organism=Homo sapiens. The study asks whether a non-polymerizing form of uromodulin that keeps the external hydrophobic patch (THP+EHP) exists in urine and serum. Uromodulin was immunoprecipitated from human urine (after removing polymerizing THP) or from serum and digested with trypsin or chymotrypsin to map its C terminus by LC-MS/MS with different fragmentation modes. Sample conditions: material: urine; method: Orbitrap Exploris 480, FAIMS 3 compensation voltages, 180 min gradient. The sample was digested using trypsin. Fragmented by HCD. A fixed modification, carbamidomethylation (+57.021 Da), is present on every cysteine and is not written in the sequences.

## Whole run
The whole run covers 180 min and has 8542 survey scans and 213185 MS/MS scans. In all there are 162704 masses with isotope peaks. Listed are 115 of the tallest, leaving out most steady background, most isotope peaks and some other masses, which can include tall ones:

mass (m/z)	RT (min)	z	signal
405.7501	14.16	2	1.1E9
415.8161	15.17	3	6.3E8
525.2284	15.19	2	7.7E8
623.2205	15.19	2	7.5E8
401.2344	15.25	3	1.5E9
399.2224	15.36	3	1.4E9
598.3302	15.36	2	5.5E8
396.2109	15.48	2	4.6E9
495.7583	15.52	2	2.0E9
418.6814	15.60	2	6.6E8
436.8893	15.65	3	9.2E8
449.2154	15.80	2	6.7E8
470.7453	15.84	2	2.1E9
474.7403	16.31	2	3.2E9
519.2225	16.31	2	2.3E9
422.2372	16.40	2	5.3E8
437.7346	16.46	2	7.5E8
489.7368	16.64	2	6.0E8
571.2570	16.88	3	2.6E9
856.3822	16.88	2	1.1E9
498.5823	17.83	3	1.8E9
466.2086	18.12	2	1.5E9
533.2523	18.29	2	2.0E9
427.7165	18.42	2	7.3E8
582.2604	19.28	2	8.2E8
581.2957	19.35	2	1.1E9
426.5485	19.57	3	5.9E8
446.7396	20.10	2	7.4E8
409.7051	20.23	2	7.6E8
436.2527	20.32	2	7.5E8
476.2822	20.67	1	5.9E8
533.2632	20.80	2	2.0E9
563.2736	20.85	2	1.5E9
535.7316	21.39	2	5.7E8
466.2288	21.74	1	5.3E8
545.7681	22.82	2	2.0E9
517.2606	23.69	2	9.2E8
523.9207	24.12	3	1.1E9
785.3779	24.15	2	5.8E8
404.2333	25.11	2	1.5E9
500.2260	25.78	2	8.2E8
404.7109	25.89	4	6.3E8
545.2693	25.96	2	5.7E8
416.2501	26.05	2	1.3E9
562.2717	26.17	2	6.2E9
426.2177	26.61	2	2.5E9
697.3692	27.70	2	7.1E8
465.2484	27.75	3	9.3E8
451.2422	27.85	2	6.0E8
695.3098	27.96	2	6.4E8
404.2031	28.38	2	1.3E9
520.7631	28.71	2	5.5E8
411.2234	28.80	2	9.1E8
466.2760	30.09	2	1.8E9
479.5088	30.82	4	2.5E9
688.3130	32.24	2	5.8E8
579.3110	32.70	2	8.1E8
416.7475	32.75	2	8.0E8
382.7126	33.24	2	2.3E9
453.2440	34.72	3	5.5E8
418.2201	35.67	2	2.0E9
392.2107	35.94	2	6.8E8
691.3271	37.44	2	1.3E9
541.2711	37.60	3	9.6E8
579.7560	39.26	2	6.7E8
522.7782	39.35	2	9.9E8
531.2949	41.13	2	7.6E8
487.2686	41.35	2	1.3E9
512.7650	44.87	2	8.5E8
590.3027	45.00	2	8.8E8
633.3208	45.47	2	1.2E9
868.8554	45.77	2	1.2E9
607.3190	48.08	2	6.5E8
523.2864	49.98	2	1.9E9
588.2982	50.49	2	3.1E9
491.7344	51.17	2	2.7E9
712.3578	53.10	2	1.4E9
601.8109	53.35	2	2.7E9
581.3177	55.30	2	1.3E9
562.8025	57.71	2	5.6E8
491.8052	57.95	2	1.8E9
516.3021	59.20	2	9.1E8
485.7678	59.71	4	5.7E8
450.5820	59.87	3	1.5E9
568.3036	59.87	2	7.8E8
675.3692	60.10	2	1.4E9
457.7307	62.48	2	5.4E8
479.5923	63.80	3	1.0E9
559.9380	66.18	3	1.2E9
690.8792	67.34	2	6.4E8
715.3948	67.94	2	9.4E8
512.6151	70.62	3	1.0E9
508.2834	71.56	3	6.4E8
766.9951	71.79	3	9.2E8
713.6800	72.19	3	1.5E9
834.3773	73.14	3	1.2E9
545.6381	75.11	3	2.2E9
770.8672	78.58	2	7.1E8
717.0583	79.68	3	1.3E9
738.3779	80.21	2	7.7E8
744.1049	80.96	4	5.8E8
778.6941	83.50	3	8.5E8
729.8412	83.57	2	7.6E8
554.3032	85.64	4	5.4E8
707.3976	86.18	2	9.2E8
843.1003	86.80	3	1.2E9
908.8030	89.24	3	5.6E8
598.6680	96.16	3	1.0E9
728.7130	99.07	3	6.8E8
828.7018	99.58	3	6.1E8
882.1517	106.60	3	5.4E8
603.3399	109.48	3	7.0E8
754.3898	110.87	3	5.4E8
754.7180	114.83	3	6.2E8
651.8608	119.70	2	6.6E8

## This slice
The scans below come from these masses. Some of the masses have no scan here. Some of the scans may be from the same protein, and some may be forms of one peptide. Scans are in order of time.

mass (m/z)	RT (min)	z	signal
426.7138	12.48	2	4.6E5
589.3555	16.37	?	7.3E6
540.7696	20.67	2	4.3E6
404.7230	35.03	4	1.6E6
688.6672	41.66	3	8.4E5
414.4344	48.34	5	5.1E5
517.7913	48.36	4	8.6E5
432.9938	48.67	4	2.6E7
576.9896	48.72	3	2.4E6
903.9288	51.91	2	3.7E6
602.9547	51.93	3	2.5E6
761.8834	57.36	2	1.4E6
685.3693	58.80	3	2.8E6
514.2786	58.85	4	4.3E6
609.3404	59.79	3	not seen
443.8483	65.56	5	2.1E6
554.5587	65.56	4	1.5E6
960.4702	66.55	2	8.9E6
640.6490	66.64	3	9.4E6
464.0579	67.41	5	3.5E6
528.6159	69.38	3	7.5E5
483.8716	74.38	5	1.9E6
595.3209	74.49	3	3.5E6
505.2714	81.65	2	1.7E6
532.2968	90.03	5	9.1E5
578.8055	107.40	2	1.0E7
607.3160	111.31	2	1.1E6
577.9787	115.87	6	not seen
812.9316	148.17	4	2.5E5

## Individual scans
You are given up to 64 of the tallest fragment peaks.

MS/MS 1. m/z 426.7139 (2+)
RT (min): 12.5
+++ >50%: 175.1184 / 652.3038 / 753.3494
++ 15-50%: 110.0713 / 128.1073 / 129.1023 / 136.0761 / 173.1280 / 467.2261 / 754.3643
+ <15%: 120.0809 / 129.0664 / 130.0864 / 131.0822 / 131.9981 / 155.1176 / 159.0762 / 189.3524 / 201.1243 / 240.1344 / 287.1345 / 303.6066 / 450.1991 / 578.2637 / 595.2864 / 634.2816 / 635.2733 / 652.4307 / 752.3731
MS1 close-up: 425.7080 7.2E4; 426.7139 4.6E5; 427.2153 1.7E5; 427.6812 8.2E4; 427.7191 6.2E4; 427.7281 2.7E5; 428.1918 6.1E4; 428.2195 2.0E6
Hits: {"VTGQYER": "99%"}
Assignments: 175.12: y1 +R, 467.23: y3 +YE, 595.29: y4 +Q, 652.30: y5 +G, 753.35: y6 +T, 201.12: b2 +VT, 287.13: y2-NH3, 450.20: y3-NH3, 578.26: y4-NH3, 635.27: y5-NH3, 240.13: b3-H2O, 173.13: a2, 131.08: int TG-CO, 159.08: int TG, 136.08: imm. Y

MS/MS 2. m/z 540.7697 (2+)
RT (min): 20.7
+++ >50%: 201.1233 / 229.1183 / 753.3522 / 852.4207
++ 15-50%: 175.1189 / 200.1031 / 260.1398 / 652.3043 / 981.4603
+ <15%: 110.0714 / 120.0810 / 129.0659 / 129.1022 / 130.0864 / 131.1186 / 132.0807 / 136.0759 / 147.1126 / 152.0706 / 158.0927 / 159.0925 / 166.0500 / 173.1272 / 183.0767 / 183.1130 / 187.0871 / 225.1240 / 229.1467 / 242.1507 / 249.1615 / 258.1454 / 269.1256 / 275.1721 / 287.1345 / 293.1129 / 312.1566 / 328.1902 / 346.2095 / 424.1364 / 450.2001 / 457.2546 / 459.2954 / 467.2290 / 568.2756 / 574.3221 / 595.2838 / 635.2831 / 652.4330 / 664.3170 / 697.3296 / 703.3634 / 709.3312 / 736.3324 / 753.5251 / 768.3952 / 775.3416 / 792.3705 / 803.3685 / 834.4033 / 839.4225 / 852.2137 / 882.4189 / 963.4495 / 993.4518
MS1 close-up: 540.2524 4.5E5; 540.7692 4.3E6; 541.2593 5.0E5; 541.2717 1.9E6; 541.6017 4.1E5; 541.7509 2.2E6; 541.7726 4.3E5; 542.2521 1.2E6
Compared with scan 1, the neutral mass is about 228.11 Da heavier. Shared peaks include that scan's y1, y3, y4, y5 and y6.
Hits: {"VEVTGQYER": "99%"}
Assignments: 175.12: y1 +R, 467.23: y3 +YE, 595.28: y4 +Q, 652.30: y5 +G, 753.35: y6 +T, 852.42: y7 +V, 981.46: y8 +E, 229.12: b2 +VE, 328.19: b3 +V, 158.09: y1-NH3, 287.13: y2-NH3, 450.20: y3-NH3, 635.28: y5-NH3, 736.33: y6-NH3, 834.40: y7-H2O, 963.45: y8-H2O, 201.12: a2, 258.15: int VTG, 293.11: int YE, 136.08: imm. Y

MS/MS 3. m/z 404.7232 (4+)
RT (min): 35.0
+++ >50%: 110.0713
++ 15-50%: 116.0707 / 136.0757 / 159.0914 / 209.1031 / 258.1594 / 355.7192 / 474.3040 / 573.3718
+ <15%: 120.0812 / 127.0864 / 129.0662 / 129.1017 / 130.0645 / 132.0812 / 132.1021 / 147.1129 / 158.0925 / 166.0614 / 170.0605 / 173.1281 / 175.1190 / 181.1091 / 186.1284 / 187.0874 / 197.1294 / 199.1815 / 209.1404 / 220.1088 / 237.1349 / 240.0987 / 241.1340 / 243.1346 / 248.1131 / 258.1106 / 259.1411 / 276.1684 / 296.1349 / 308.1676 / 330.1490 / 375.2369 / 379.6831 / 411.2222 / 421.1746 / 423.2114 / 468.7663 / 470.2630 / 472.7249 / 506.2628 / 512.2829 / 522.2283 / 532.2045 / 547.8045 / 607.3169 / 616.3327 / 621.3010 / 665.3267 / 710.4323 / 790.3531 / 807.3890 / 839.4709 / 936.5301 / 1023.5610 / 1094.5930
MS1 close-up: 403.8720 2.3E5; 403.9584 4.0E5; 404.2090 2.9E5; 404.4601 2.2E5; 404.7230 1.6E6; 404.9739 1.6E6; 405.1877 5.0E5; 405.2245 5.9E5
Hits: {"VWVHASPEHVVVTR": "99%"}
Assignments: 175.12: y1 +R, 276.17: y2 +T, 375.24: y3 +V, 474.30: y4 +V, 573.37: y5 +V, 710.43: y6 +H, 355.72: y6++, 839.47: y7 +E, 936.53: y8 +P, 468.77: y8++, 1023.56: y9 +S, 512.28: y9++, 1094.59: y10 +A, 547.80: y10++, 616.33: y11++ +H, 411.22: y11+++, 158.09: y1-NH3, 259.14: y2-NH3, 607.32: y11-H2O++, 258.16: a2, 181.11: int HA-CO, 209.10: int HA, 209.14: int VH-CO, 237.13: int VH, 296.13: int HAS, 423.21: int WVH, 110.07: imm. H, 159.09: imm. W

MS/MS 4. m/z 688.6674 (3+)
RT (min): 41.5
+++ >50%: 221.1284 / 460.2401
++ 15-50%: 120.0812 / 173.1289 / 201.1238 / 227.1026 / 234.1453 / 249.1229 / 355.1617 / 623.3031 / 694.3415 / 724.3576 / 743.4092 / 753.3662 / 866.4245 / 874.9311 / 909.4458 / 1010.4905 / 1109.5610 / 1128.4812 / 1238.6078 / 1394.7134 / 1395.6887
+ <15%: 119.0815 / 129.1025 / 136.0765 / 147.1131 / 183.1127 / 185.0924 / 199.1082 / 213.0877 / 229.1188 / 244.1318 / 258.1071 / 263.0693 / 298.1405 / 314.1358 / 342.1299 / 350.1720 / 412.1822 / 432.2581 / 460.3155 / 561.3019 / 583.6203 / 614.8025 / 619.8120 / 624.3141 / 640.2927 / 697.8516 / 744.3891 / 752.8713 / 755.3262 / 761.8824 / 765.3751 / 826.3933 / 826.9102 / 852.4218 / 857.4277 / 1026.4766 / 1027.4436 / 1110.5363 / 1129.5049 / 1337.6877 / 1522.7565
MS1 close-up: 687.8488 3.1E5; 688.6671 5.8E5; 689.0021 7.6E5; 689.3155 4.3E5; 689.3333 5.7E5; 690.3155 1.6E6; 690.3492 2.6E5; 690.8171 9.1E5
Hits: {"LSDPEQGVEVTGQYEREK": "99%"}
Assignments: 147.11: y1 +K, 432.26: y3 +RE, 561.30: y4 +E, 724.36: y5 +Y, 852.42: y6 +Q, 909.45: y7 +G, 1010.49: y8 +T, 1109.56: y9 +V, 1238.61: y10 +E, 619.81: y10++, 1337.69: y11 +V, 697.85: y12++ +G, 1522.76: y13 +Q, 761.88: y13++, 874.93: y15++ +PE, 583.62: y15+++, 201.12: b2 +LS, 826.39: b8, 129.10: y1-H2O, 752.87: y13-H2O++, 753.37: y13-NH3++, 866.42: y15-NH3++, 183.11: b2-H2O, 298.14: b3-H2O, 173.13: a2, 342.13: int DPE, 355.16: int PEQ, 412.18: int PEQG, 640.29: int PEQGVE, 136.08: imm. Y

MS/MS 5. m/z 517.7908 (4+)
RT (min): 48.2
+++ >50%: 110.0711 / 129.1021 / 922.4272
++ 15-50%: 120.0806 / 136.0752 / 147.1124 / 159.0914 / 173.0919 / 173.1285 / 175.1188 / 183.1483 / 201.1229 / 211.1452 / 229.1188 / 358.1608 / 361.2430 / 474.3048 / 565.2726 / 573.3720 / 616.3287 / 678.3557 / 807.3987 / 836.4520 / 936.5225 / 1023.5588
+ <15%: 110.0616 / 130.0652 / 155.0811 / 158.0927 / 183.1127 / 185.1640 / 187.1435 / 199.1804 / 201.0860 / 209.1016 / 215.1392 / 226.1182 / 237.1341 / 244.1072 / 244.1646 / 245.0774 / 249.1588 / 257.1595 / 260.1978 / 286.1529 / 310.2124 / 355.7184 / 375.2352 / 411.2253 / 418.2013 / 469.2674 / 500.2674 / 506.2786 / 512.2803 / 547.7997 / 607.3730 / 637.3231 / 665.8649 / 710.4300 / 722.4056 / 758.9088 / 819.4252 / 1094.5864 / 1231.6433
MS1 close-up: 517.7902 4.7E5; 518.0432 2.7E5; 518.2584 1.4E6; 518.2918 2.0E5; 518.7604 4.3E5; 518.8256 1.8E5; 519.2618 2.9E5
Compared with scan 3, this peptide measures about 452.27 Da heavier. The peaks in common include scan 3's y6++, y8, y9, y9++, y10, y10++, y11++ and y11+++.
Hits: {"KNPLVWVHASPEHVVVTR": "99%"}
Assignments: 175.12: y1 +R, 375.24: y3 +VT, 474.30: y4 +V, 573.37: y5 +V, 710.43: y6 +H, 355.72: y6++, 936.52: y8 +PE, 1023.56: y9 +S, 512.28: y9++, 1094.59: y10 +A, 547.80: y10++, 1231.64: y11 +H, 616.33: y11++, 411.23: y11+++, 665.86: y12++ +V, 758.91: y13++ +W, 506.28: y13+++, 158.09: y1-NH3, 226.12: b2-NH3, 310.21: int PLV, 110.07: imm. H, 159.09: imm. W

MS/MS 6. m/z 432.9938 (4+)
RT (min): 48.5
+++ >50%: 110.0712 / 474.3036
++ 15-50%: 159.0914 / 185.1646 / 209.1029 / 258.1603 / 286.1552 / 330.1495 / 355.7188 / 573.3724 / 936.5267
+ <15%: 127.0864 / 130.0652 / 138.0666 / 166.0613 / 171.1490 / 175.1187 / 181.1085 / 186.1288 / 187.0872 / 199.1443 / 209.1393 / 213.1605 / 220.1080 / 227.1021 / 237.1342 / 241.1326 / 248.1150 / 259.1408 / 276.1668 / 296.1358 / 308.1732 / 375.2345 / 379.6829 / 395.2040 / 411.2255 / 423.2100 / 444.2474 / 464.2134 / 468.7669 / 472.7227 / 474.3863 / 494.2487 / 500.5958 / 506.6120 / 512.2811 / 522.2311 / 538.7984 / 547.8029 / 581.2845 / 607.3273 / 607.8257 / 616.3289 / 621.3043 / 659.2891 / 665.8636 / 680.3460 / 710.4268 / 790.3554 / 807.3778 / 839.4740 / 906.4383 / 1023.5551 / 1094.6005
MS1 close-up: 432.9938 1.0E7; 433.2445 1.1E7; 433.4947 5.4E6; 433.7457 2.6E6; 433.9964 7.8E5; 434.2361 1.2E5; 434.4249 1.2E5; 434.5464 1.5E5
Compared with scan 3, this peptide measures about 113.08 Da heavier. The peaks in common include scan 3's y8, y8++, y9, y9++, y10, y10++, y11++ and y11+++.
Hits: {"LVWVHASPEHVVVTR": "99%"}
Assignments: 175.12: y1 +R, 276.17: y2 +T, 375.23: y3 +V, 474.30: y4 +V, 573.37: y5 +V, 710.43: y6 +H, 355.72: y6++, 839.47: y7 +E, 936.53: y8 +P, 468.77: y8++, 1023.56: y9 +S, 512.28: y9++, 1094.60: y10 +A, 547.80: y10++, 616.33: y11++ +H, 411.23: y11+++, 665.86: y12++ +V, 444.25: y12+++, 213.16: b2 +LV, 258.16: y2-H2O, 259.14: y2-NH3, 538.80: y10-H2O++, 607.33: y11-H2O++, 607.83: y11-NH3++, 185.16: a2, 171.15: int VV-CO, 181.11: int HA-CO, 199.14: int VV, 209.10: int HA, 209.14: int VH-CO, 227.10: int PE, 237.13: int VH, 286.16: int VW, 296.14: int HAS, 308.17: int VHA, 395.20: int VHAS, 494.25: int WVHA, 110.07: imm. H, 159.09: imm. W

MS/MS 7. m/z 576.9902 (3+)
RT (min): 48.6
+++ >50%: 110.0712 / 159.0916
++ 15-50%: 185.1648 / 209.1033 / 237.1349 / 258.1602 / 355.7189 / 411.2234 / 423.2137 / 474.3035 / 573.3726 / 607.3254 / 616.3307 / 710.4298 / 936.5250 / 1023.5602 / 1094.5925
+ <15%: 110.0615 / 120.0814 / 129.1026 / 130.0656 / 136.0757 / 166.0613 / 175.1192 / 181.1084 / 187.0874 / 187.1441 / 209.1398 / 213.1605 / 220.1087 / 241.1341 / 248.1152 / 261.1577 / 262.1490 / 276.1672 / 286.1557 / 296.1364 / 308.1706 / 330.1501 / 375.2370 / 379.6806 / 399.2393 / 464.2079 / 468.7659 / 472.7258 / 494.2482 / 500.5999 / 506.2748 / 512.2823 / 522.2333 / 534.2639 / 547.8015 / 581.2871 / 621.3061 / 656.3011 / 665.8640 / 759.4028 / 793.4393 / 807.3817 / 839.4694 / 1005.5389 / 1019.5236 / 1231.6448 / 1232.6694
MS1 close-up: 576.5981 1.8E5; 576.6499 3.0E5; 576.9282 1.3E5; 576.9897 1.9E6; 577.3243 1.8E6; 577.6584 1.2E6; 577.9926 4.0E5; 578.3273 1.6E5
Same neutral mass as scan 6, at another charge and at about the same time. The peaks in common include that scan's y8, y8++, y9, y9++, y10, y10++, y11++ and y12++.
Hits: {"LVWVHASPEHVVVTR": "99%"}
Assignments: 175.12: y1 +R, 276.17: y2 +T, 375.24: y3 +V, 474.30: y4 +V, 573.37: y5 +V, 710.43: y6 +H, 355.72: y6++, 839.47: y7 +E, 936.53: y8 +P, 468.77: y8++, 1023.56: y9 +S, 512.28: y9++, 1094.59: y10 +A, 547.80: y10++, 1231.64: y11 +H, 616.33: y11++, 665.86: y12++ +V, 506.27: y13+++ +W, 213.16: b2 +LV, 399.24: b3 +W, 793.44: b7, 1019.52: b9 +PE, 1005.54: y9-H2O, 607.33: y11-H2O++, 185.16: a2, 181.11: int HA-CO, 209.10: int HA, 209.14: int VH-CO, 237.13: int VH, 258.16: int VW-CO, 286.16: int VW, 296.14: int HAS, 308.17: int VHA, 423.21: int WVH, 494.25: int WVHA, 110.07: imm. H, 159.09: imm. W

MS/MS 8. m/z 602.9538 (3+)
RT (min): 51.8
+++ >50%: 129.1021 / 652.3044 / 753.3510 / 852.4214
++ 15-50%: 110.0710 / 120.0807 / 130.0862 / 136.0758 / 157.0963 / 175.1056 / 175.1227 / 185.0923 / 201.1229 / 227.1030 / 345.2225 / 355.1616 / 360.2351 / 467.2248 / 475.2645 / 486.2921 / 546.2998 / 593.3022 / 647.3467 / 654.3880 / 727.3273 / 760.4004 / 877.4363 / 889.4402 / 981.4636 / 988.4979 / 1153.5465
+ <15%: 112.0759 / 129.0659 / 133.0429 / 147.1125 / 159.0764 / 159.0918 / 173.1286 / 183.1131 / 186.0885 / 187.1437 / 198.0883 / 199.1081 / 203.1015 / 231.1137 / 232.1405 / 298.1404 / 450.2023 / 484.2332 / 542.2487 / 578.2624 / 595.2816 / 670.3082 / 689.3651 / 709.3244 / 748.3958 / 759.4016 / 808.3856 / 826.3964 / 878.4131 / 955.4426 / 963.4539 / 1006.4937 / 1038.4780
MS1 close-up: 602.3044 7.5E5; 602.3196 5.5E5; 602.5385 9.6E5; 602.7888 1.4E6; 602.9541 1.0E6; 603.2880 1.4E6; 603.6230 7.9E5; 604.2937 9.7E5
Relative to scan 4, the neutral mass is about 257.14 Da lighter. The peaks in common include scan 4's b2 and b8. Moved by the same mass: scan 4's y5 to 467.22 (y3 here), y6 to 595.28 (y4 here), y7 to 652.30 (y5 here), y8 to 753.35 (y6 here), y9 to 852.42 (y7 here).
Hits: {"LSDPEQGVEVTGQYER": "99%"}
Assignments: 467.22: y3 +YER, 595.28: y4 +Q, 298.14: y4++, 652.30: y5 +G, 753.35: y6 +T, 852.42: y7 +V, 981.46: y8 +E, 201.12: b2 +LS, 542.25: b5 +DPE, 670.31: b6 +Q, 727.33: b7 +G, 826.40: b8 +V, 955.44: b9 +E, 450.20: y3-NH3, 578.26: y4-NH3, 963.45: y8-H2O, 183.11: b2-H2O, 709.32: b7-H2O, 808.39: b8-H2O, 173.13: a2, 129.10: int GV-CO, 157.10: int GV, 159.08: int TG, 186.09: int QG, 199.11: int PE-CO, 227.10: int PE, 355.16: int PEQ, 136.08: imm. Y

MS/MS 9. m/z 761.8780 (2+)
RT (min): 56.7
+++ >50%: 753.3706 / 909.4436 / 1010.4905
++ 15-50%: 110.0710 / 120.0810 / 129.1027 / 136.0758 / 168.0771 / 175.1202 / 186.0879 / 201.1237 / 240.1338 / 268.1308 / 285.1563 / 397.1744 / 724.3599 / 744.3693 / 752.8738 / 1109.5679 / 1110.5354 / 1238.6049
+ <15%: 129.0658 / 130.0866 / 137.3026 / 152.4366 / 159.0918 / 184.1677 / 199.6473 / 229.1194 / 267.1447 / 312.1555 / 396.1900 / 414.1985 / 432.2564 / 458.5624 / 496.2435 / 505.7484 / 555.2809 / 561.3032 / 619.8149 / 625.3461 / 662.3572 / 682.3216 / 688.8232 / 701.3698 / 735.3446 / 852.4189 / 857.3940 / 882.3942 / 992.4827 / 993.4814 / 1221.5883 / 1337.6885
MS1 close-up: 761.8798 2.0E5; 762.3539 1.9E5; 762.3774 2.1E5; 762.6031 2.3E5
Against scan 4, this peptide measures about 541.24 Da lighter. Recurring here: that scan's y5, y6, y7, y8, y9, y10, y10++ and y11. Shifted by that mass: that scan's b8 to 285.16 (b3 here).
Hits: {"QGVEVTGQYEREK": "99%"}
Assignments: 432.26: y3 +REK, 561.30: y4 +E, 724.36: y5 +Y, 852.42: y6 +Q, 909.44: y7 +G, 1010.49: y8 +T, 505.75: y8++, 1109.57: y9 +V, 555.28: y9++, 1238.60: y10 +E, 619.81: y10++, 1337.69: y11 +V, 186.09: b2 +QG, 285.16: b3 +V, 414.20: b4 +E, 688.82: b12++, 129.10: y1-H2O, 130.09: y1-NH3, 992.48: y8-H2O, 993.48: y8-NH3, 1221.59: y10-NH3, 168.08: b2-H2O, 267.14: b3-H2O, 268.13: b3-NH3, 396.19: b4-H2O, 397.17: b4-NH3, 496.24: b5-NH3, 752.87: prec-H2O++, 753.37: prec-NH3++, 201.12: int VT, 229.12: int VE, 136.08: imm. Y

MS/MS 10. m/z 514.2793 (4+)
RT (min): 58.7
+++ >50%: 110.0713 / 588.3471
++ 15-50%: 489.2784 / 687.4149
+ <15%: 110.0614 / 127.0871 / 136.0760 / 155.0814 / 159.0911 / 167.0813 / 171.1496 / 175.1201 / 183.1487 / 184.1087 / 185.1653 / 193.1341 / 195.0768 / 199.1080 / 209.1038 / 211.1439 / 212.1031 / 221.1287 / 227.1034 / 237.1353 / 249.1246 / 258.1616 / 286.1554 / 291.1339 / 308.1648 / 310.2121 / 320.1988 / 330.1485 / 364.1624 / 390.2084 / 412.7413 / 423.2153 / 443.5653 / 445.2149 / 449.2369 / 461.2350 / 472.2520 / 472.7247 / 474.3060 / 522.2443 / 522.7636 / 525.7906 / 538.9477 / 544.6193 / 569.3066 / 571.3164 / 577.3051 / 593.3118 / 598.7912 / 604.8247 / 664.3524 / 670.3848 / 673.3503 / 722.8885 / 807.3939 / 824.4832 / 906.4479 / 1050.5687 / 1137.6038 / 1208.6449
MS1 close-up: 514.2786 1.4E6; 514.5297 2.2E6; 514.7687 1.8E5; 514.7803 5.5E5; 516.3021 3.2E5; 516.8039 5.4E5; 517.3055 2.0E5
Hits: {"NPLVWVHASPEHVVVTRN": "99%"}
Assignments: 390.21: y3 +TRN, 489.28: y4 +V, 588.35: y5 +V, 687.41: y6 +V, 824.48: y7 +H, 412.74: y7++, 1050.57: y9 +PE, 525.79: y9++, 1137.60: y10 +S, 569.31: y10++, 1208.64: y11 +A, 604.82: y11++, 673.35: y12++ +H, 449.24: y12+++, 722.89: y13++ +V, 577.31: y15+++ +VW, 212.10: b2 +NP, 472.25: y4-NH3, 571.32: y5-NH3, 670.38: y6-NH3, 664.35: y12-H2O++, 195.08: b2-NH3, 308.16: b3-NH3, 593.31: b5-NH3, 184.11: a2, 183.15: int PL-CO, 199.11: int PE-CO, 209.10: int HA, 211.14: int PL, 227.10: int PE, 237.14: int VH, 258.16: int VW-CO, 286.16: int VW, 310.21: int PLV, 364.16: int PEH, 423.22: int WVH, 110.07: imm. H, 159.09: imm. W

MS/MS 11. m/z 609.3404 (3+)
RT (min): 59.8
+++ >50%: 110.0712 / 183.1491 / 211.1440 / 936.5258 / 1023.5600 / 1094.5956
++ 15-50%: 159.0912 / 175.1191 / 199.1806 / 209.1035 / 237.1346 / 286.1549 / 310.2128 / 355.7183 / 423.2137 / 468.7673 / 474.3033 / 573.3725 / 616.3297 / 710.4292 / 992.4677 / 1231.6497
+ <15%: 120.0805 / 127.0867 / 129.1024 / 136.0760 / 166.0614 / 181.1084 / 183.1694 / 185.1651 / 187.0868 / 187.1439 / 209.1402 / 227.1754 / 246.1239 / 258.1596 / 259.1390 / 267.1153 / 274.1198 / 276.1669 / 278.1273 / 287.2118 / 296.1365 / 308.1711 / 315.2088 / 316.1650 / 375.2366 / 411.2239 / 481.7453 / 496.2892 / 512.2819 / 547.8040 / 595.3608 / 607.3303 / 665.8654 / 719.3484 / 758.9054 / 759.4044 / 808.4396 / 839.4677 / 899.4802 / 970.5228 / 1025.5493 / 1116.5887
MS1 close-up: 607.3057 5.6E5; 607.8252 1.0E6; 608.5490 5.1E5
Against scan 7, the neutral mass is about 97.05 Da heavier. Recurring here: scan 7's y8++, y9, y9++, y10, y10++, y11, y11++ and y12++. Shifted by that mass: scan 7's b2 to 310.21 (b3 here), b3 to 496.29 (b4 here), b9 to 1116.59 (b10 here).
Hits: {"PLVWVHASPEHVVVTR": "99%"}
Assignments: 175.12: y1 +R, 276.17: y2 +T, 375.24: y3 +V, 474.30: y4 +V, 573.37: y5 +V, 710.43: y6 +H, 355.72: y6++, 839.47: y7 +E, 936.53: y8 +P, 468.77: y8++, 1023.56: y9 +S, 512.28: y9++, 1094.60: y10 +A, 547.80: y10++, 1231.65: y11 +H, 616.33: y11++, 665.87: y12++ +V, 758.91: y13++ +W, 808.44: y14++ +V, 211.14: b2 +PL, 310.21: b3 +V, 496.29: b4 +W, 595.36: b5 +V, 1116.59: b10, 258.16: y2-H2O, 259.14: y2-NH3, 607.33: y11-H2O++, 183.15: a2, 181.11: int HA-CO, 209.10: int HA, 209.14: int VH-CO, 237.13: int VH, 278.13: int HAS-H2O, 286.15: int VW, 296.14: int HAS, 308.17: int VHA, 423.21: int WVH, 110.07: imm. H, 159.09: imm. W, 759.40: y13++ isotope

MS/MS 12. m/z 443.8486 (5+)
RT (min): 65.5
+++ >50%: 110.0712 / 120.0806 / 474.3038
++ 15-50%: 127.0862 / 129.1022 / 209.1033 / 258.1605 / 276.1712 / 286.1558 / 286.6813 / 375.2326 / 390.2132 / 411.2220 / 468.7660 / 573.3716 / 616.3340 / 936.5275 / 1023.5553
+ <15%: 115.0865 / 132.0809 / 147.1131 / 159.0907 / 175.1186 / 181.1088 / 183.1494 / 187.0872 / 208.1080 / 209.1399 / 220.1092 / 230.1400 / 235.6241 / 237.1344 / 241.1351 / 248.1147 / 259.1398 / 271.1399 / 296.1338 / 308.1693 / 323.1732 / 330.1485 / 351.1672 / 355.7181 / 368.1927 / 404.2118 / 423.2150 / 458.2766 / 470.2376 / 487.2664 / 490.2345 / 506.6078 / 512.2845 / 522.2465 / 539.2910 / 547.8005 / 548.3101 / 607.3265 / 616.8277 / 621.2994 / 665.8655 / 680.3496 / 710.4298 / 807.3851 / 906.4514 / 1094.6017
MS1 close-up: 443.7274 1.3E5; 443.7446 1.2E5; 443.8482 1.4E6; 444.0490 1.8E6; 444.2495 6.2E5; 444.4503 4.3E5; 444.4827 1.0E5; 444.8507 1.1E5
Against scan 5, the neutral mass is about 147.07 Da heavier. Shared peaks include that scan's y8, y9, y9++, y10, y10++, y11++, y11+++ and y12++.
Hits: {"FKNPLVWVHASPEHVVVTR": "99%"}
Assignments: 175.12: y1 +R, 375.23: y3 +VT, 474.30: y4 +V, 573.37: y5 +V, 710.43: y6 +H, 355.72: y6++, 936.53: y8 +PE, 468.77: y8++, 1023.56: y9 +S, 512.28: y9++, 1094.60: y10 +A, 547.80: y10++, 616.33: y11++ +H, 411.22: y11+++, 665.87: y12++ +V, 539.29: y14+++ +VW, 276.17: b2 +FK, 390.21: b3 +N, 487.27: b4 +P, 607.33: y11-H2O++, 258.16: b2-H2O, 259.14: b2-NH3, 470.24: b4-NH3, 235.62: b4-NH3++, 181.11: int HA-CO, 209.10: int HA, 209.14: int VH-CO, 237.13: int VH, 286.16: int VW, 296.13: int HAS, 308.17: int VHA, 423.22: int WVH, 110.07: imm. H, 120.08: imm. F, 159.09: imm. W

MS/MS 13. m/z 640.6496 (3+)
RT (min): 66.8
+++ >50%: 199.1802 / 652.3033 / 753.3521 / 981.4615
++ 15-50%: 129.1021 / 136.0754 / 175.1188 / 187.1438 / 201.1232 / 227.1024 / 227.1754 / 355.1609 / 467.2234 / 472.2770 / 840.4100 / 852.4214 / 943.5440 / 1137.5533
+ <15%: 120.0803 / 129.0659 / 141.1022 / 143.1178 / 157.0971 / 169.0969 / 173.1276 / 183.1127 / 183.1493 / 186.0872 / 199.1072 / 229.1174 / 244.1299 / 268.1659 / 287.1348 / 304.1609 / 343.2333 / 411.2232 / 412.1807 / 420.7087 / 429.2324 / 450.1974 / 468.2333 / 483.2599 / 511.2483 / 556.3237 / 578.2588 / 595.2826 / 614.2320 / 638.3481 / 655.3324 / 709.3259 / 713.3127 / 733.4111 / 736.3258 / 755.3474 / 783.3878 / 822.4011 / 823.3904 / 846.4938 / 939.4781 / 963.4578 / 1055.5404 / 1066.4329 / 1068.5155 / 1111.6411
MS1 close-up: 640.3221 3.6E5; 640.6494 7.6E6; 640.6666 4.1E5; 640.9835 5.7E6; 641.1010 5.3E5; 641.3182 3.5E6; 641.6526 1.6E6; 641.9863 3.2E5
Against scan 8, this peptide measures about 113.09 Da heavier. Shared peaks include scan 8's y3, y4, y5, y6, y7 and y8. Moved by the same mass: scan 8's b5 to 655.33 (b6 here), b6 to 783.39 (b7 here), b7 to 840.41 (b8 here), b8 to 939.48 (b9 here), b9 to 1068.52 (b10 here).
Hits: {"LLSDPEQGVEVTGQYER": "99%"}
Assignments: 175.12: y1 +R, 304.16: y2 +E, 467.22: y3 +Y, 595.28: y4 +Q, 652.30: y5 +G, 753.35: y6 +T, 852.42: y7 +V, 981.46: y8 +E, 1137.55: y10 +GV, 227.18: b2 +LL, 429.23: b4 +SD, 655.33: b6 +PE, 783.39: b7 +Q, 840.41: b8 +G, 939.48: b9 +V, 1068.52: b10 +E, 287.13: y2-NH3, 450.20: y3-NH3, 578.26: y4-NH3, 736.33: y6-NH3, 963.46: y8-H2O, 411.22: b4-H2O, 822.40: b8-H2O, 823.39: b8-NH3, 199.18: a2, 129.10: int GV-CO, 157.10: int GV, 173.13: int LS-CO, 183.11: int LS-H2O, 186.09: int QG, 199.11: int PE-CO, 201.12: int LS, 227.10: int PE, 229.12: int VE, 355.16: int PEQ, 412.18: int PEQG, 511.25: int PEQGV, 136.08: imm. Y

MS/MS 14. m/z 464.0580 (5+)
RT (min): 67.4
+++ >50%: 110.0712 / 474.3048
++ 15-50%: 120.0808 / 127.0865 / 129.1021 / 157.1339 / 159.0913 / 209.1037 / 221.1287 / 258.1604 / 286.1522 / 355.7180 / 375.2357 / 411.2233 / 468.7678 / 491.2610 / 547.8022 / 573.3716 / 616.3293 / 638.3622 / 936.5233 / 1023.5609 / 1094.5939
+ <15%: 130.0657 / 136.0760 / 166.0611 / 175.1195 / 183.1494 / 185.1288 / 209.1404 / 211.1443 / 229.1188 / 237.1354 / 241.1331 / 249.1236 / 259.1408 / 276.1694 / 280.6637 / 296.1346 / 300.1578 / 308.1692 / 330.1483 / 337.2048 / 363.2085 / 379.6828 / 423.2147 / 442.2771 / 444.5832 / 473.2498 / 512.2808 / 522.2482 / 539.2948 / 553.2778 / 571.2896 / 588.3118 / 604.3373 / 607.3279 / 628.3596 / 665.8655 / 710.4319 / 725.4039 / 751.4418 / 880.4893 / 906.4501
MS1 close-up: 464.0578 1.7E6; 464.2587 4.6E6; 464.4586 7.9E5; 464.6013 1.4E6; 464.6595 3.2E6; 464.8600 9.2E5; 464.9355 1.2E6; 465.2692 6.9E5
Compared with scan 12, the neutral mass is about 101.05 Da heavier. The peaks in common include scan 12's y9, y9++, y10, y10++, y11++, y11+++, y12++ and y14+++. Moved by the same mass: that scan's b3 to 491.26 (b4 here), b4 to 588.31 (b5 here).
Hits: {"TFKNPLVWVHASPEHVVVTR": "99%"}
Assignments: 175.12: y1 +R, 276.17: y2 +T, 375.24: y3 +V, 474.30: y4 +V, 573.37: y5 +V, 710.43: y6 +H, 355.72: y6++, 936.52: y8 +PE, 468.77: y8++, 1023.56: y9 +S, 512.28: y9++, 1094.59: y10 +A, 547.80: y10++, 616.33: y11++ +H, 411.22: y11+++, 665.87: y12++ +V, 539.29: y14+++ +VW, 249.12: b2 +TF, 491.26: b4 +KN, 588.31: b5 +P, 259.14: y2-NH3, 607.33: y11-H2O++, 473.25: b4-H2O, 571.29: b5-NH3, 221.13: a2, 183.15: int PL-CO, 209.10: int HA, 209.14: int VH-CO, 211.14: int PL, 237.14: int VH, 296.13: int HAS, 308.17: int VHA, 423.21: int WVH, 110.07: imm. H, 120.08: imm. F, 159.09: imm. W

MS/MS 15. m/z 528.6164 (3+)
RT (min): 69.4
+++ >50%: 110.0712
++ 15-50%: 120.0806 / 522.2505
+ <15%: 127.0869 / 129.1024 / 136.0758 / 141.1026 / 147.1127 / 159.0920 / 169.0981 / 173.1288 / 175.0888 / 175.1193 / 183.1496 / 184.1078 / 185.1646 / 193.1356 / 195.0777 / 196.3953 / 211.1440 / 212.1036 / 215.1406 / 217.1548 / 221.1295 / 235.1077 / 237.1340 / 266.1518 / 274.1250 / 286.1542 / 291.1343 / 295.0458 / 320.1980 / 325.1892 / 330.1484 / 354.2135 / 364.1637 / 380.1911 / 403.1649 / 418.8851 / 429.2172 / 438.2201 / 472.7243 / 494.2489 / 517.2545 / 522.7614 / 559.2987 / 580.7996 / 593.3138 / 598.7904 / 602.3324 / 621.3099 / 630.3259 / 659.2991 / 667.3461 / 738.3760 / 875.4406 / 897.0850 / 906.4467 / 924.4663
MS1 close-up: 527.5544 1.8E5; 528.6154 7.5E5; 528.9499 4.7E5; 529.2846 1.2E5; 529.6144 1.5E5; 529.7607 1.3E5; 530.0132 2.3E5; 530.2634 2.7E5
Compared with scan 10, this peptide measures about 470.26 Da lighter. Recurring here: scan 10's b2. Moved by the same mass, divided by the ion's charge: scan 10's y6 to 217.15 (y2 here), y7 to 354.21 (y3 here), y10 to 667.35 (y6 here), y11 to 738.38 (y7 here), y12++ to 438.22 (y8++ here).
Hits: {"NPLVWVHASPEHVV": "99%"}
Assignments: 217.15: y2 +VV, 354.21: y3 +H, 667.35: y6 +SPE, 738.38: y7 +A, 875.44: y8 +H, 438.22: y8++, 580.80: y10++ +WV, 630.33: y11++ +V, 212.10: b2 +NP, 325.19: b3 +L, 429.22: y8-H2O++, 195.08: b2-NH3, 593.31: b5-NH3, 494.25: b9-NH3++, 184.11: a2, 183.15: int PL-CO, 211.14: int PL, 237.13: int VH, 286.15: int VW, 364.16: int PEH, 110.07: imm. H, 159.09: imm. W

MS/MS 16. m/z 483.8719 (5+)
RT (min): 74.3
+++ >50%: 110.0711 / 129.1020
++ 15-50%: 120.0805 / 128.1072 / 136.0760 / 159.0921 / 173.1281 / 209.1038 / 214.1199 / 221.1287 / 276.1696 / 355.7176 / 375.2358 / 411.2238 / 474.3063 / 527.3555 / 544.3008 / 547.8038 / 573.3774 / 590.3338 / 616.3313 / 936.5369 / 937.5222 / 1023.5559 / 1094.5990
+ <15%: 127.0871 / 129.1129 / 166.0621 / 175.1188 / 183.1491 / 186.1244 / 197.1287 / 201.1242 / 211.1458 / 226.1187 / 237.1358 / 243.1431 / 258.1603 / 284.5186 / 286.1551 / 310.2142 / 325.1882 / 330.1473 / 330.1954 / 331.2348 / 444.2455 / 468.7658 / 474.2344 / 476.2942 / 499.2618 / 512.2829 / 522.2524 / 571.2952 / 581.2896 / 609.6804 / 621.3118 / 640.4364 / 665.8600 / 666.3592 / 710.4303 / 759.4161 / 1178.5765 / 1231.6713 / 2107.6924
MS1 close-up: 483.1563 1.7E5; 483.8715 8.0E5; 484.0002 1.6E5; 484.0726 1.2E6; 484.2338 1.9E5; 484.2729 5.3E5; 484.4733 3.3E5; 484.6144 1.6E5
Against scan 14, this peptide measures about 99.07 Da heavier. Shared peaks include scan 14's y8++, y9, y9++, y10, y10++, y11++, y11+++ and y12++. Moved by the same mass: that scan's b4 to 590.33 (b5 here).
Hits: {"VTFKNPLVWVHASPEHVVVTR": "99%"}
Assignments: 175.12: y1 +R, 276.17: y2 +T, 375.24: y3 +V, 474.31: y4 +V, 573.38: y5 +V, 710.43: y6 +H, 355.72: y6++, 936.54: y8 +PE, 468.77: y8++, 1023.56: y9 +S, 512.28: y9++, 1094.60: y10 +A, 547.80: y10++, 1231.67: y11 +H, 616.33: y11++, 411.22: y11+++, 665.86: y12++ +V, 444.25: y12+++, 201.12: b2 +VT, 476.29: b4 +FK, 590.33: b5 +N, 258.16: y2-H2O, 173.13: a2, 183.15: int PL-CO, 209.10: int HA, 211.15: int PL, 237.14: int VH, 286.16: int VW, 310.21: int PLV, 325.19: int NPL, 110.07: imm. H, 120.08: imm. F, 129.11: imm. R, 159.09: imm. W, 666.36: y12++ isotope

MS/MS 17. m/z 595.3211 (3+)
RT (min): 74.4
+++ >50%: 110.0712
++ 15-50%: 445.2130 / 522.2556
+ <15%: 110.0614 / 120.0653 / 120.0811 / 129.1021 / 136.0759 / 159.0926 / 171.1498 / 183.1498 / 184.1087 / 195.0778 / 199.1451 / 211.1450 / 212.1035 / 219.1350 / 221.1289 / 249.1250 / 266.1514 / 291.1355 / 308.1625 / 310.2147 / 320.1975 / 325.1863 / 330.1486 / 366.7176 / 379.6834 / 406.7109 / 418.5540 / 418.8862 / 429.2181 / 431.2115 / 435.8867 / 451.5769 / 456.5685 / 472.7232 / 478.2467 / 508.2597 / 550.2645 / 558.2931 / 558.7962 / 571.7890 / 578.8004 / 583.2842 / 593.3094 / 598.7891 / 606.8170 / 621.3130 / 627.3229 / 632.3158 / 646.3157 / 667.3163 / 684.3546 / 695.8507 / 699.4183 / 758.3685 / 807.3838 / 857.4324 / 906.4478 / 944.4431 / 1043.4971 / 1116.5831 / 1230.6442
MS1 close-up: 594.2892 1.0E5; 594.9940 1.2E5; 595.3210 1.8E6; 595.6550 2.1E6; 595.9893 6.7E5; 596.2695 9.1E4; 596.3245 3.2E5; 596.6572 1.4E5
Compared with scan 10, this peptide measures about 270.15 Da lighter. The peaks in common include that scan's b2. Moved by the same mass: that scan's y3 to 120.07 (y1 here), y4 to 219.14 (y2 here).
Hits: {"NPLVWVHASPEHVVVT": "60%"}
Assignments: 120.07: y1 +T, 219.14: y2 +V, 212.10: b2 +NP, 325.19: b3 +L, 1230.64: b11, 684.35: b12++ +H, 578.80: y11-H2O++, 195.08: b2-NH3, 308.16: b3-NH3, 593.31: b5-NH3, 606.82: b11-H2O++, 184.11: a2, 310.21: int PLV, 110.07: imm. H, 159.09: imm. W

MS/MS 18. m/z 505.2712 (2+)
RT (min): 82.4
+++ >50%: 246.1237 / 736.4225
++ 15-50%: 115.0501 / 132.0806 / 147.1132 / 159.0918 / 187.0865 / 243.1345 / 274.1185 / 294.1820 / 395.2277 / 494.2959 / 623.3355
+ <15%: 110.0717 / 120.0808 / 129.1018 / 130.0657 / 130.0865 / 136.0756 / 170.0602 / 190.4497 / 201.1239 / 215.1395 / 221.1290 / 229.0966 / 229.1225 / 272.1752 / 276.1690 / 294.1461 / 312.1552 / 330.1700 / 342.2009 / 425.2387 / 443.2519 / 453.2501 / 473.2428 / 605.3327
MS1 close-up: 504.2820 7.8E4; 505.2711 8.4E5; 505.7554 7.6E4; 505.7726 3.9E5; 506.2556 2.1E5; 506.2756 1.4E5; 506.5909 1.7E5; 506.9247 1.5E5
Hits: {"SWIEVTFK": "99%"}
Assignments: 147.11: y1 +K, 294.18: y2 +F, 395.23: y3 +T, 494.30: y4 +V, 623.34: y5 +E, 736.42: y6 +I, 274.12: b2 +SW, 129.10: y1-H2O, 130.09: y1-NH3, 276.17: y2-H2O, 605.33: y5-H2O, 246.12: a2, 201.12: int VT, 215.14: int IE-CO, 243.13: int IE, 342.20: int IEV, 443.25: int IEVT, 120.08: imm. F, 159.09: imm. W

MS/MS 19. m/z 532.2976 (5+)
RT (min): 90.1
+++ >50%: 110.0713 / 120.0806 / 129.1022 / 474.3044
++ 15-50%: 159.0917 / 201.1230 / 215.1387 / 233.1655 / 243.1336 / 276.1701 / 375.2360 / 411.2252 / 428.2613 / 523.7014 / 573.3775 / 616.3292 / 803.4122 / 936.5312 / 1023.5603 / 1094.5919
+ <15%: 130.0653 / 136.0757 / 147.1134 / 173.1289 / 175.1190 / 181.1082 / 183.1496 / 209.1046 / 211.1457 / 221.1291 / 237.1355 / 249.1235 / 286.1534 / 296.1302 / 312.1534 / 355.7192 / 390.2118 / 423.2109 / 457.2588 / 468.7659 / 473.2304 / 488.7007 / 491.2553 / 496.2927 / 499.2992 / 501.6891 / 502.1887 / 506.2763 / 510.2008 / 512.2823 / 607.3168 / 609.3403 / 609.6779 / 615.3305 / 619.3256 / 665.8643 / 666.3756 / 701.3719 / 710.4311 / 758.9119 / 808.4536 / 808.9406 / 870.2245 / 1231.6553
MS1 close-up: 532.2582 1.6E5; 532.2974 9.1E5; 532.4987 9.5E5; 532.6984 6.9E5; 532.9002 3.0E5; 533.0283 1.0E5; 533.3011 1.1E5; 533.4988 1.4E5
Against scan 16, the neutral mass is about 242.13 Da heavier. The peaks in common include scan 16's y8++, y9, y9++, y10, y11, y11++, y11+++ and y12++.
Hits: {"IEVTFKNPLVWVHASPEHVVVTR": "99%"}
Assignments: 175.12: y1 +R, 276.17: y2 +T, 375.24: y3 +V, 474.30: y4 +V, 573.38: y5 +V, 710.43: y6 +H, 355.72: y6++, 936.53: y8 +PE, 468.77: y8++, 1023.56: y9 +S, 512.28: y9++, 1094.59: y10 +A, 1231.66: y11 +H, 616.33: y11++, 411.23: y11+++, 665.86: y12++ +V, 758.91: y13++ +W, 506.28: y13+++, 609.34: y16+++ +PLV, 243.13: b2 +IE, 808.94: b14-H2O++, 215.14: a2, 173.13: int VT-CO, 181.11: int HA-CO, 183.15: int PL-CO, 201.12: int VT, 209.10: int HA, 211.15: int PL, 221.13: int TF-CO, 237.14: int VH, 249.12: int TF, 286.15: int VW, 390.21: int FKN, 423.21: int WVH, 496.29: int PLVW, 110.07: imm. H, 120.08: imm. F, 159.09: imm. W, 609.68: y16+++ isotope

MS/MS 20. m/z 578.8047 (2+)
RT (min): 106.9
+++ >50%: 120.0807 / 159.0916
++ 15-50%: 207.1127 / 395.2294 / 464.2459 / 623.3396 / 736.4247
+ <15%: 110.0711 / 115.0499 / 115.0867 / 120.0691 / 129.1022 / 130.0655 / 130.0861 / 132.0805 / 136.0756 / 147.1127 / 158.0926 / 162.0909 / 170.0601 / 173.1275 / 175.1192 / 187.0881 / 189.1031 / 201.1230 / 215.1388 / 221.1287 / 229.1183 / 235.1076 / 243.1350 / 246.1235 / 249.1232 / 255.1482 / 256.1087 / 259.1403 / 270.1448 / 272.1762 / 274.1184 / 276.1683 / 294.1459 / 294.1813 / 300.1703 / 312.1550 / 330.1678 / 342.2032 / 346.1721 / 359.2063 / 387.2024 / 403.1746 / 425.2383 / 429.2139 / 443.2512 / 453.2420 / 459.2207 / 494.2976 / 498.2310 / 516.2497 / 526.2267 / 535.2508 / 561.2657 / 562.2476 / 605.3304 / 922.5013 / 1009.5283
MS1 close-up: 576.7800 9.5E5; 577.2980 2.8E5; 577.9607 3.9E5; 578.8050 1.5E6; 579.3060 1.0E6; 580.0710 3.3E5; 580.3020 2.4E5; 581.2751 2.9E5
Against scan 18, this peptide measures about 147.07 Da heavier. Shared peaks include scan 18's y1, y2, y3, y4, y5 and y6.
Hits: {"FSWIEVTFK": "99%"}
Assignments: 147.11: y1 +K, 294.18: y2 +F, 395.23: y3 +T, 494.30: y4 +V, 623.34: y5 +E, 736.42: y6 +I, 922.50: y7 +W, 1009.53: y8 +S, 235.11: b2 +FS, 129.10: y1-H2O, 130.09: y1-NH3, 276.17: y2-H2O, 605.33: y5-H2O, 453.24: y7-NH3++, 403.17: b3-H2O, 207.11: a2, 173.13: int VT-CO, 201.12: int VT, 215.14: int IE-CO, 221.13: int TF-CO, 229.12: int EV, 243.14: int IE, 246.12: int SW-CO, 249.12: int TF, 256.11: int SW-H2O, 272.18: int WI-CO, 274.12: int SW, 300.17: int WI, 312.16: int EVT-H2O, 330.17: int EVT, 342.20: int IEV, 387.20: int SWI, 429.21: int WIE, 443.25: int IEVT, 120.08: imm. F, 159.09: imm. W

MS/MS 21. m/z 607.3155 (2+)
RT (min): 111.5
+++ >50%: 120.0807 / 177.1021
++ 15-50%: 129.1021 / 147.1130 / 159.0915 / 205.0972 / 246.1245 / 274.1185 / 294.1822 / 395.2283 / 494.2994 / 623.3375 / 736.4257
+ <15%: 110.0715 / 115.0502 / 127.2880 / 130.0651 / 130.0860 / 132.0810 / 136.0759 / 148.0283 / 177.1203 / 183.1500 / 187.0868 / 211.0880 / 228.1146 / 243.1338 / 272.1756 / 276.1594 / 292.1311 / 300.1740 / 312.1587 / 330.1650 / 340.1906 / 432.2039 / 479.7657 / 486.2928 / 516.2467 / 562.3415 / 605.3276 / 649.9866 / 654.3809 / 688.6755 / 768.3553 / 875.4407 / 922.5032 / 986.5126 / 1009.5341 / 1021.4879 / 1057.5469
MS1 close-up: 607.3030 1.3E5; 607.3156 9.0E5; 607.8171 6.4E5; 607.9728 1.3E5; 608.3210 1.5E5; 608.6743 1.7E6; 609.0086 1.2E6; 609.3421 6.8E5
Compared with scan 20, this peptide measures about 57.02 Da heavier. Shared peaks include that scan's y1, y2, y3, y4, y5, y6, y7 and y8. Shifted by that mass: that scan's b2 to 292.13 (b3 here).
Hits: {"GFSWIEVTFK": "99%"}
Assignments: 147.11: y1 +K, 294.18: y2 +F, 395.23: y3 +T, 494.30: y4 +V, 623.34: y5 +E, 736.43: y6 +I, 922.50: y7 +W, 1009.53: y8 +S, 205.10: b2 +GF, 292.13: b3 +S, 129.10: y1-H2O, 130.09: y1-NH3, 605.33: y5-H2O, 187.09: b2-H2O, 274.12: b3-H2O, 177.10: a2, 243.13: int IE, 330.17: int EVT, 516.25: int SWIE, 120.08: imm. F, 159.09: imm. W

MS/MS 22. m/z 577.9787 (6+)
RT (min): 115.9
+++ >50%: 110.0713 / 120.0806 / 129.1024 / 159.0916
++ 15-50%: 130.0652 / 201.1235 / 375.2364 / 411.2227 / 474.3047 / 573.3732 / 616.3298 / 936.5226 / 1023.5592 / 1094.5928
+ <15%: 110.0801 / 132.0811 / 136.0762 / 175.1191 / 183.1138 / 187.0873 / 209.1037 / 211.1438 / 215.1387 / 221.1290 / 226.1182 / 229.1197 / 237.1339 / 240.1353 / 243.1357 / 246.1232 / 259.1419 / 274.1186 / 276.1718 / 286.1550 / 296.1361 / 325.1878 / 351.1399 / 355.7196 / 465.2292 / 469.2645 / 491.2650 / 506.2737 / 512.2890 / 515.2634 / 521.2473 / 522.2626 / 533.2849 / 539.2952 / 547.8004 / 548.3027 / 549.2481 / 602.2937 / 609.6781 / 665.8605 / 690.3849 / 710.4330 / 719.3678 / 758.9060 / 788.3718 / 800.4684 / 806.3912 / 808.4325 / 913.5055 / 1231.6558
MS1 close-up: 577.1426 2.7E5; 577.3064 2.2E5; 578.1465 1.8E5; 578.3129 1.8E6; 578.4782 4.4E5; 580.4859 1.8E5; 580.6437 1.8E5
Compared with scan 19, the neutral mass is about 805.38 Da heavier. The peaks in common include scan 19's y9++, y10, y11, y11++, y11+++, y12++, y13++ and y13+++.
Hits: {"EKAGFSWIEVTFKNPLVWVHASPEHVVVTR": "99%"}
Assignments: 175.12: y1 +R, 276.17: y2 +T, 375.24: y3 +V, 474.30: y4 +V, 573.37: y5 +V, 710.43: y6 +H, 355.72: y6++, 936.52: y8 +PE, 1023.56: y9 +S, 512.29: y9++, 1094.59: y10 +A, 547.80: y10++, 1231.66: y11 +H, 616.33: y11++, 411.22: y11+++, 665.86: y12++ +V, 758.91: y13++ +W, 506.27: y13+++, 808.43: y14++ +V, 539.30: y14+++, 913.51: y16++ +PL, 806.39: b7, 259.14: y2-NH3, 240.14: b2-H2O, 515.26: b5-H2O, 602.29: b6-H2O, 788.37: b7-H2O, 183.11: int VT-H2O, 201.12: int VT, 209.10: int HA, 211.14: int PL, 215.14: int IE-CO, 229.12: int EV, 237.13: int VH, 243.14: int IE, 246.12: int SW-CO, 274.12: int SW, 286.16: int VW, 296.14: int HAS, 325.19: int NPL, 491.27: int TFKN, 110.07: imm. H, 120.08: imm. F, 159.09: imm. W, 548.30: y10++ isotope

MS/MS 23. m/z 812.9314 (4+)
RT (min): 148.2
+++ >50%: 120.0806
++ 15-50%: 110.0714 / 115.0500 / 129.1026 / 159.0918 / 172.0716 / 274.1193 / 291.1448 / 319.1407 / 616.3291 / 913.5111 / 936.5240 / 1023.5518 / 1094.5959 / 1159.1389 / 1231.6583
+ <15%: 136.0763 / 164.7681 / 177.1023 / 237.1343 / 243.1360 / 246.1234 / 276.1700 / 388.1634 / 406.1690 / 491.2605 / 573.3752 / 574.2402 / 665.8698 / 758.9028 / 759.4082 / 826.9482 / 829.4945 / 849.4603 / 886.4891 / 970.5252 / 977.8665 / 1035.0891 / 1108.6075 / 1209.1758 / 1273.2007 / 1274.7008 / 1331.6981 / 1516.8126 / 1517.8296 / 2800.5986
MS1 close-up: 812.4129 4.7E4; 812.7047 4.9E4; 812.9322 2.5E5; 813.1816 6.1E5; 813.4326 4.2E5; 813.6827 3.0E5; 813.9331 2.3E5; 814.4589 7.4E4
Compared with scan 22, the neutral mass is about 214.13 Da lighter. Recurring here: scan 22's y8, y9, y10, y11, y11++, y12++, y13++ and y16++.
Hits: {"[Carbamyl]-AGFSWIEVTFKNPLVWVHASPEHVVVTR": "80%"}
Assignments: 276.17: y2 +TR, 573.38: y5 +VVV, 936.52: y8 +PEH, 1023.55: y9 +S, 1094.60: y10 +A, 1231.66: y11 +H, 616.33: y11++, 665.87: y12++ +V, 1516.81: y13 +W, 758.90: y13++, 913.51: y16++ +PLV, 970.53: y17++ +N, 886.49: y23+++, 115.05: b1 +[Carbamyl]-A, 172.07: b2 +G, 319.14: b3 +F, 406.17: b4 +S, 388.16: b4-H2O, 574.24: b5-H2O, 291.14: a3, 237.13: int VH, 243.14: int IE, 246.12: int SW-CO, 274.12: int SW, 491.26: int TFKN, 110.07: imm. H, 120.08: imm. F, 159.09: imm. W, 759.41: y13++ isotope

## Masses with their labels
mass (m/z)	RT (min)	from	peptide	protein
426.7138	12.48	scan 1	VTGQYER	ITIH4
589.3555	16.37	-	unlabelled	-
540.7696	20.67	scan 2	VEVTGQYER	ITIH4
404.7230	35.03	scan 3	VWVHASPEHVVVTR	ITIH4
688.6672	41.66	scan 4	LSDPEQGVEVTGQYEREK	ITIH4
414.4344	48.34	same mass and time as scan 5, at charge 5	KNPLVWVHASPEHVVVTR	ITIH4
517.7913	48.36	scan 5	KNPLVWVHASPEHVVVTR	ITIH4
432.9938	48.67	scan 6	LVWVHASPEHVVVTR	ITIH4
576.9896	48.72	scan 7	LVWVHASPEHVVVTR	ITIH4
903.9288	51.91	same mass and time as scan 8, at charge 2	LSDPEQGVEVTGQYER	ITIH4
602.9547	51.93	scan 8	LSDPEQGVEVTGQYER	ITIH4
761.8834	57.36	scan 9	QGVEVTGQYEREK	ITIH4
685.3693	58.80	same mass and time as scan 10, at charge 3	NPLVWVHASPEHVVVTRN	ITIH4
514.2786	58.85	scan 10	NPLVWVHASPEHVVVTRN	ITIH4
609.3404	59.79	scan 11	PLVWVHASPEHVVVTR	ITIH4
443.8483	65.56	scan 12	FKNPLVWVHASPEHVVVTR	ITIH4
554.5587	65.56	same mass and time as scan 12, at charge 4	FKNPLVWVHASPEHVVVTR	ITIH4
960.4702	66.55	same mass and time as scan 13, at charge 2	LLSDPEQGVEVTGQYER	ITIH4
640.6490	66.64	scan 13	LLSDPEQGVEVTGQYER	ITIH4
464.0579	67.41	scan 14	TFKNPLVWVHASPEHVVVTR	ITIH4
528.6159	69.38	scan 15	NPLVWVHASPEHVV	ITIH4
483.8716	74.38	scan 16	VTFKNPLVWVHASPEHVVVTR	ITIH4
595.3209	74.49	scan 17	NPLVWVHASPEHVVVT (uncertain)	ITIH4, if the peptide is right
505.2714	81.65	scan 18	SWIEVTFK	ITIH4
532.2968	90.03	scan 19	IEVTFKNPLVWVHASPEHVVVTR	ITIH4
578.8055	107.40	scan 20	FSWIEVTFK	ITIH4
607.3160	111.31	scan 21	GFSWIEVTFK	ITIH4
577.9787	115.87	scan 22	EKAGFSWIEVTFKNPLVWVHASPEHVVVTR	ITIH4
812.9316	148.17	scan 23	[Carbamyl]-AGFSWIEVTFKNPLVWVHASPEHVVVTR (uncertain)	ITIH4, if the peptide is right

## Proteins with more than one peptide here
- Scans 1, 2, 3, 4, 5, 6, 7, 8, 9, 10, 11, 12, 13, 14, 15, 16, 18, 19, 20, 21 and 22: 20 peptides of Inter-alpha-trypsin inhibitor heavy chain H4 (ITIH4, Q14624). These scans cover residues 759-806 of its 930 residues. Scans 17 and 23 may belong here too.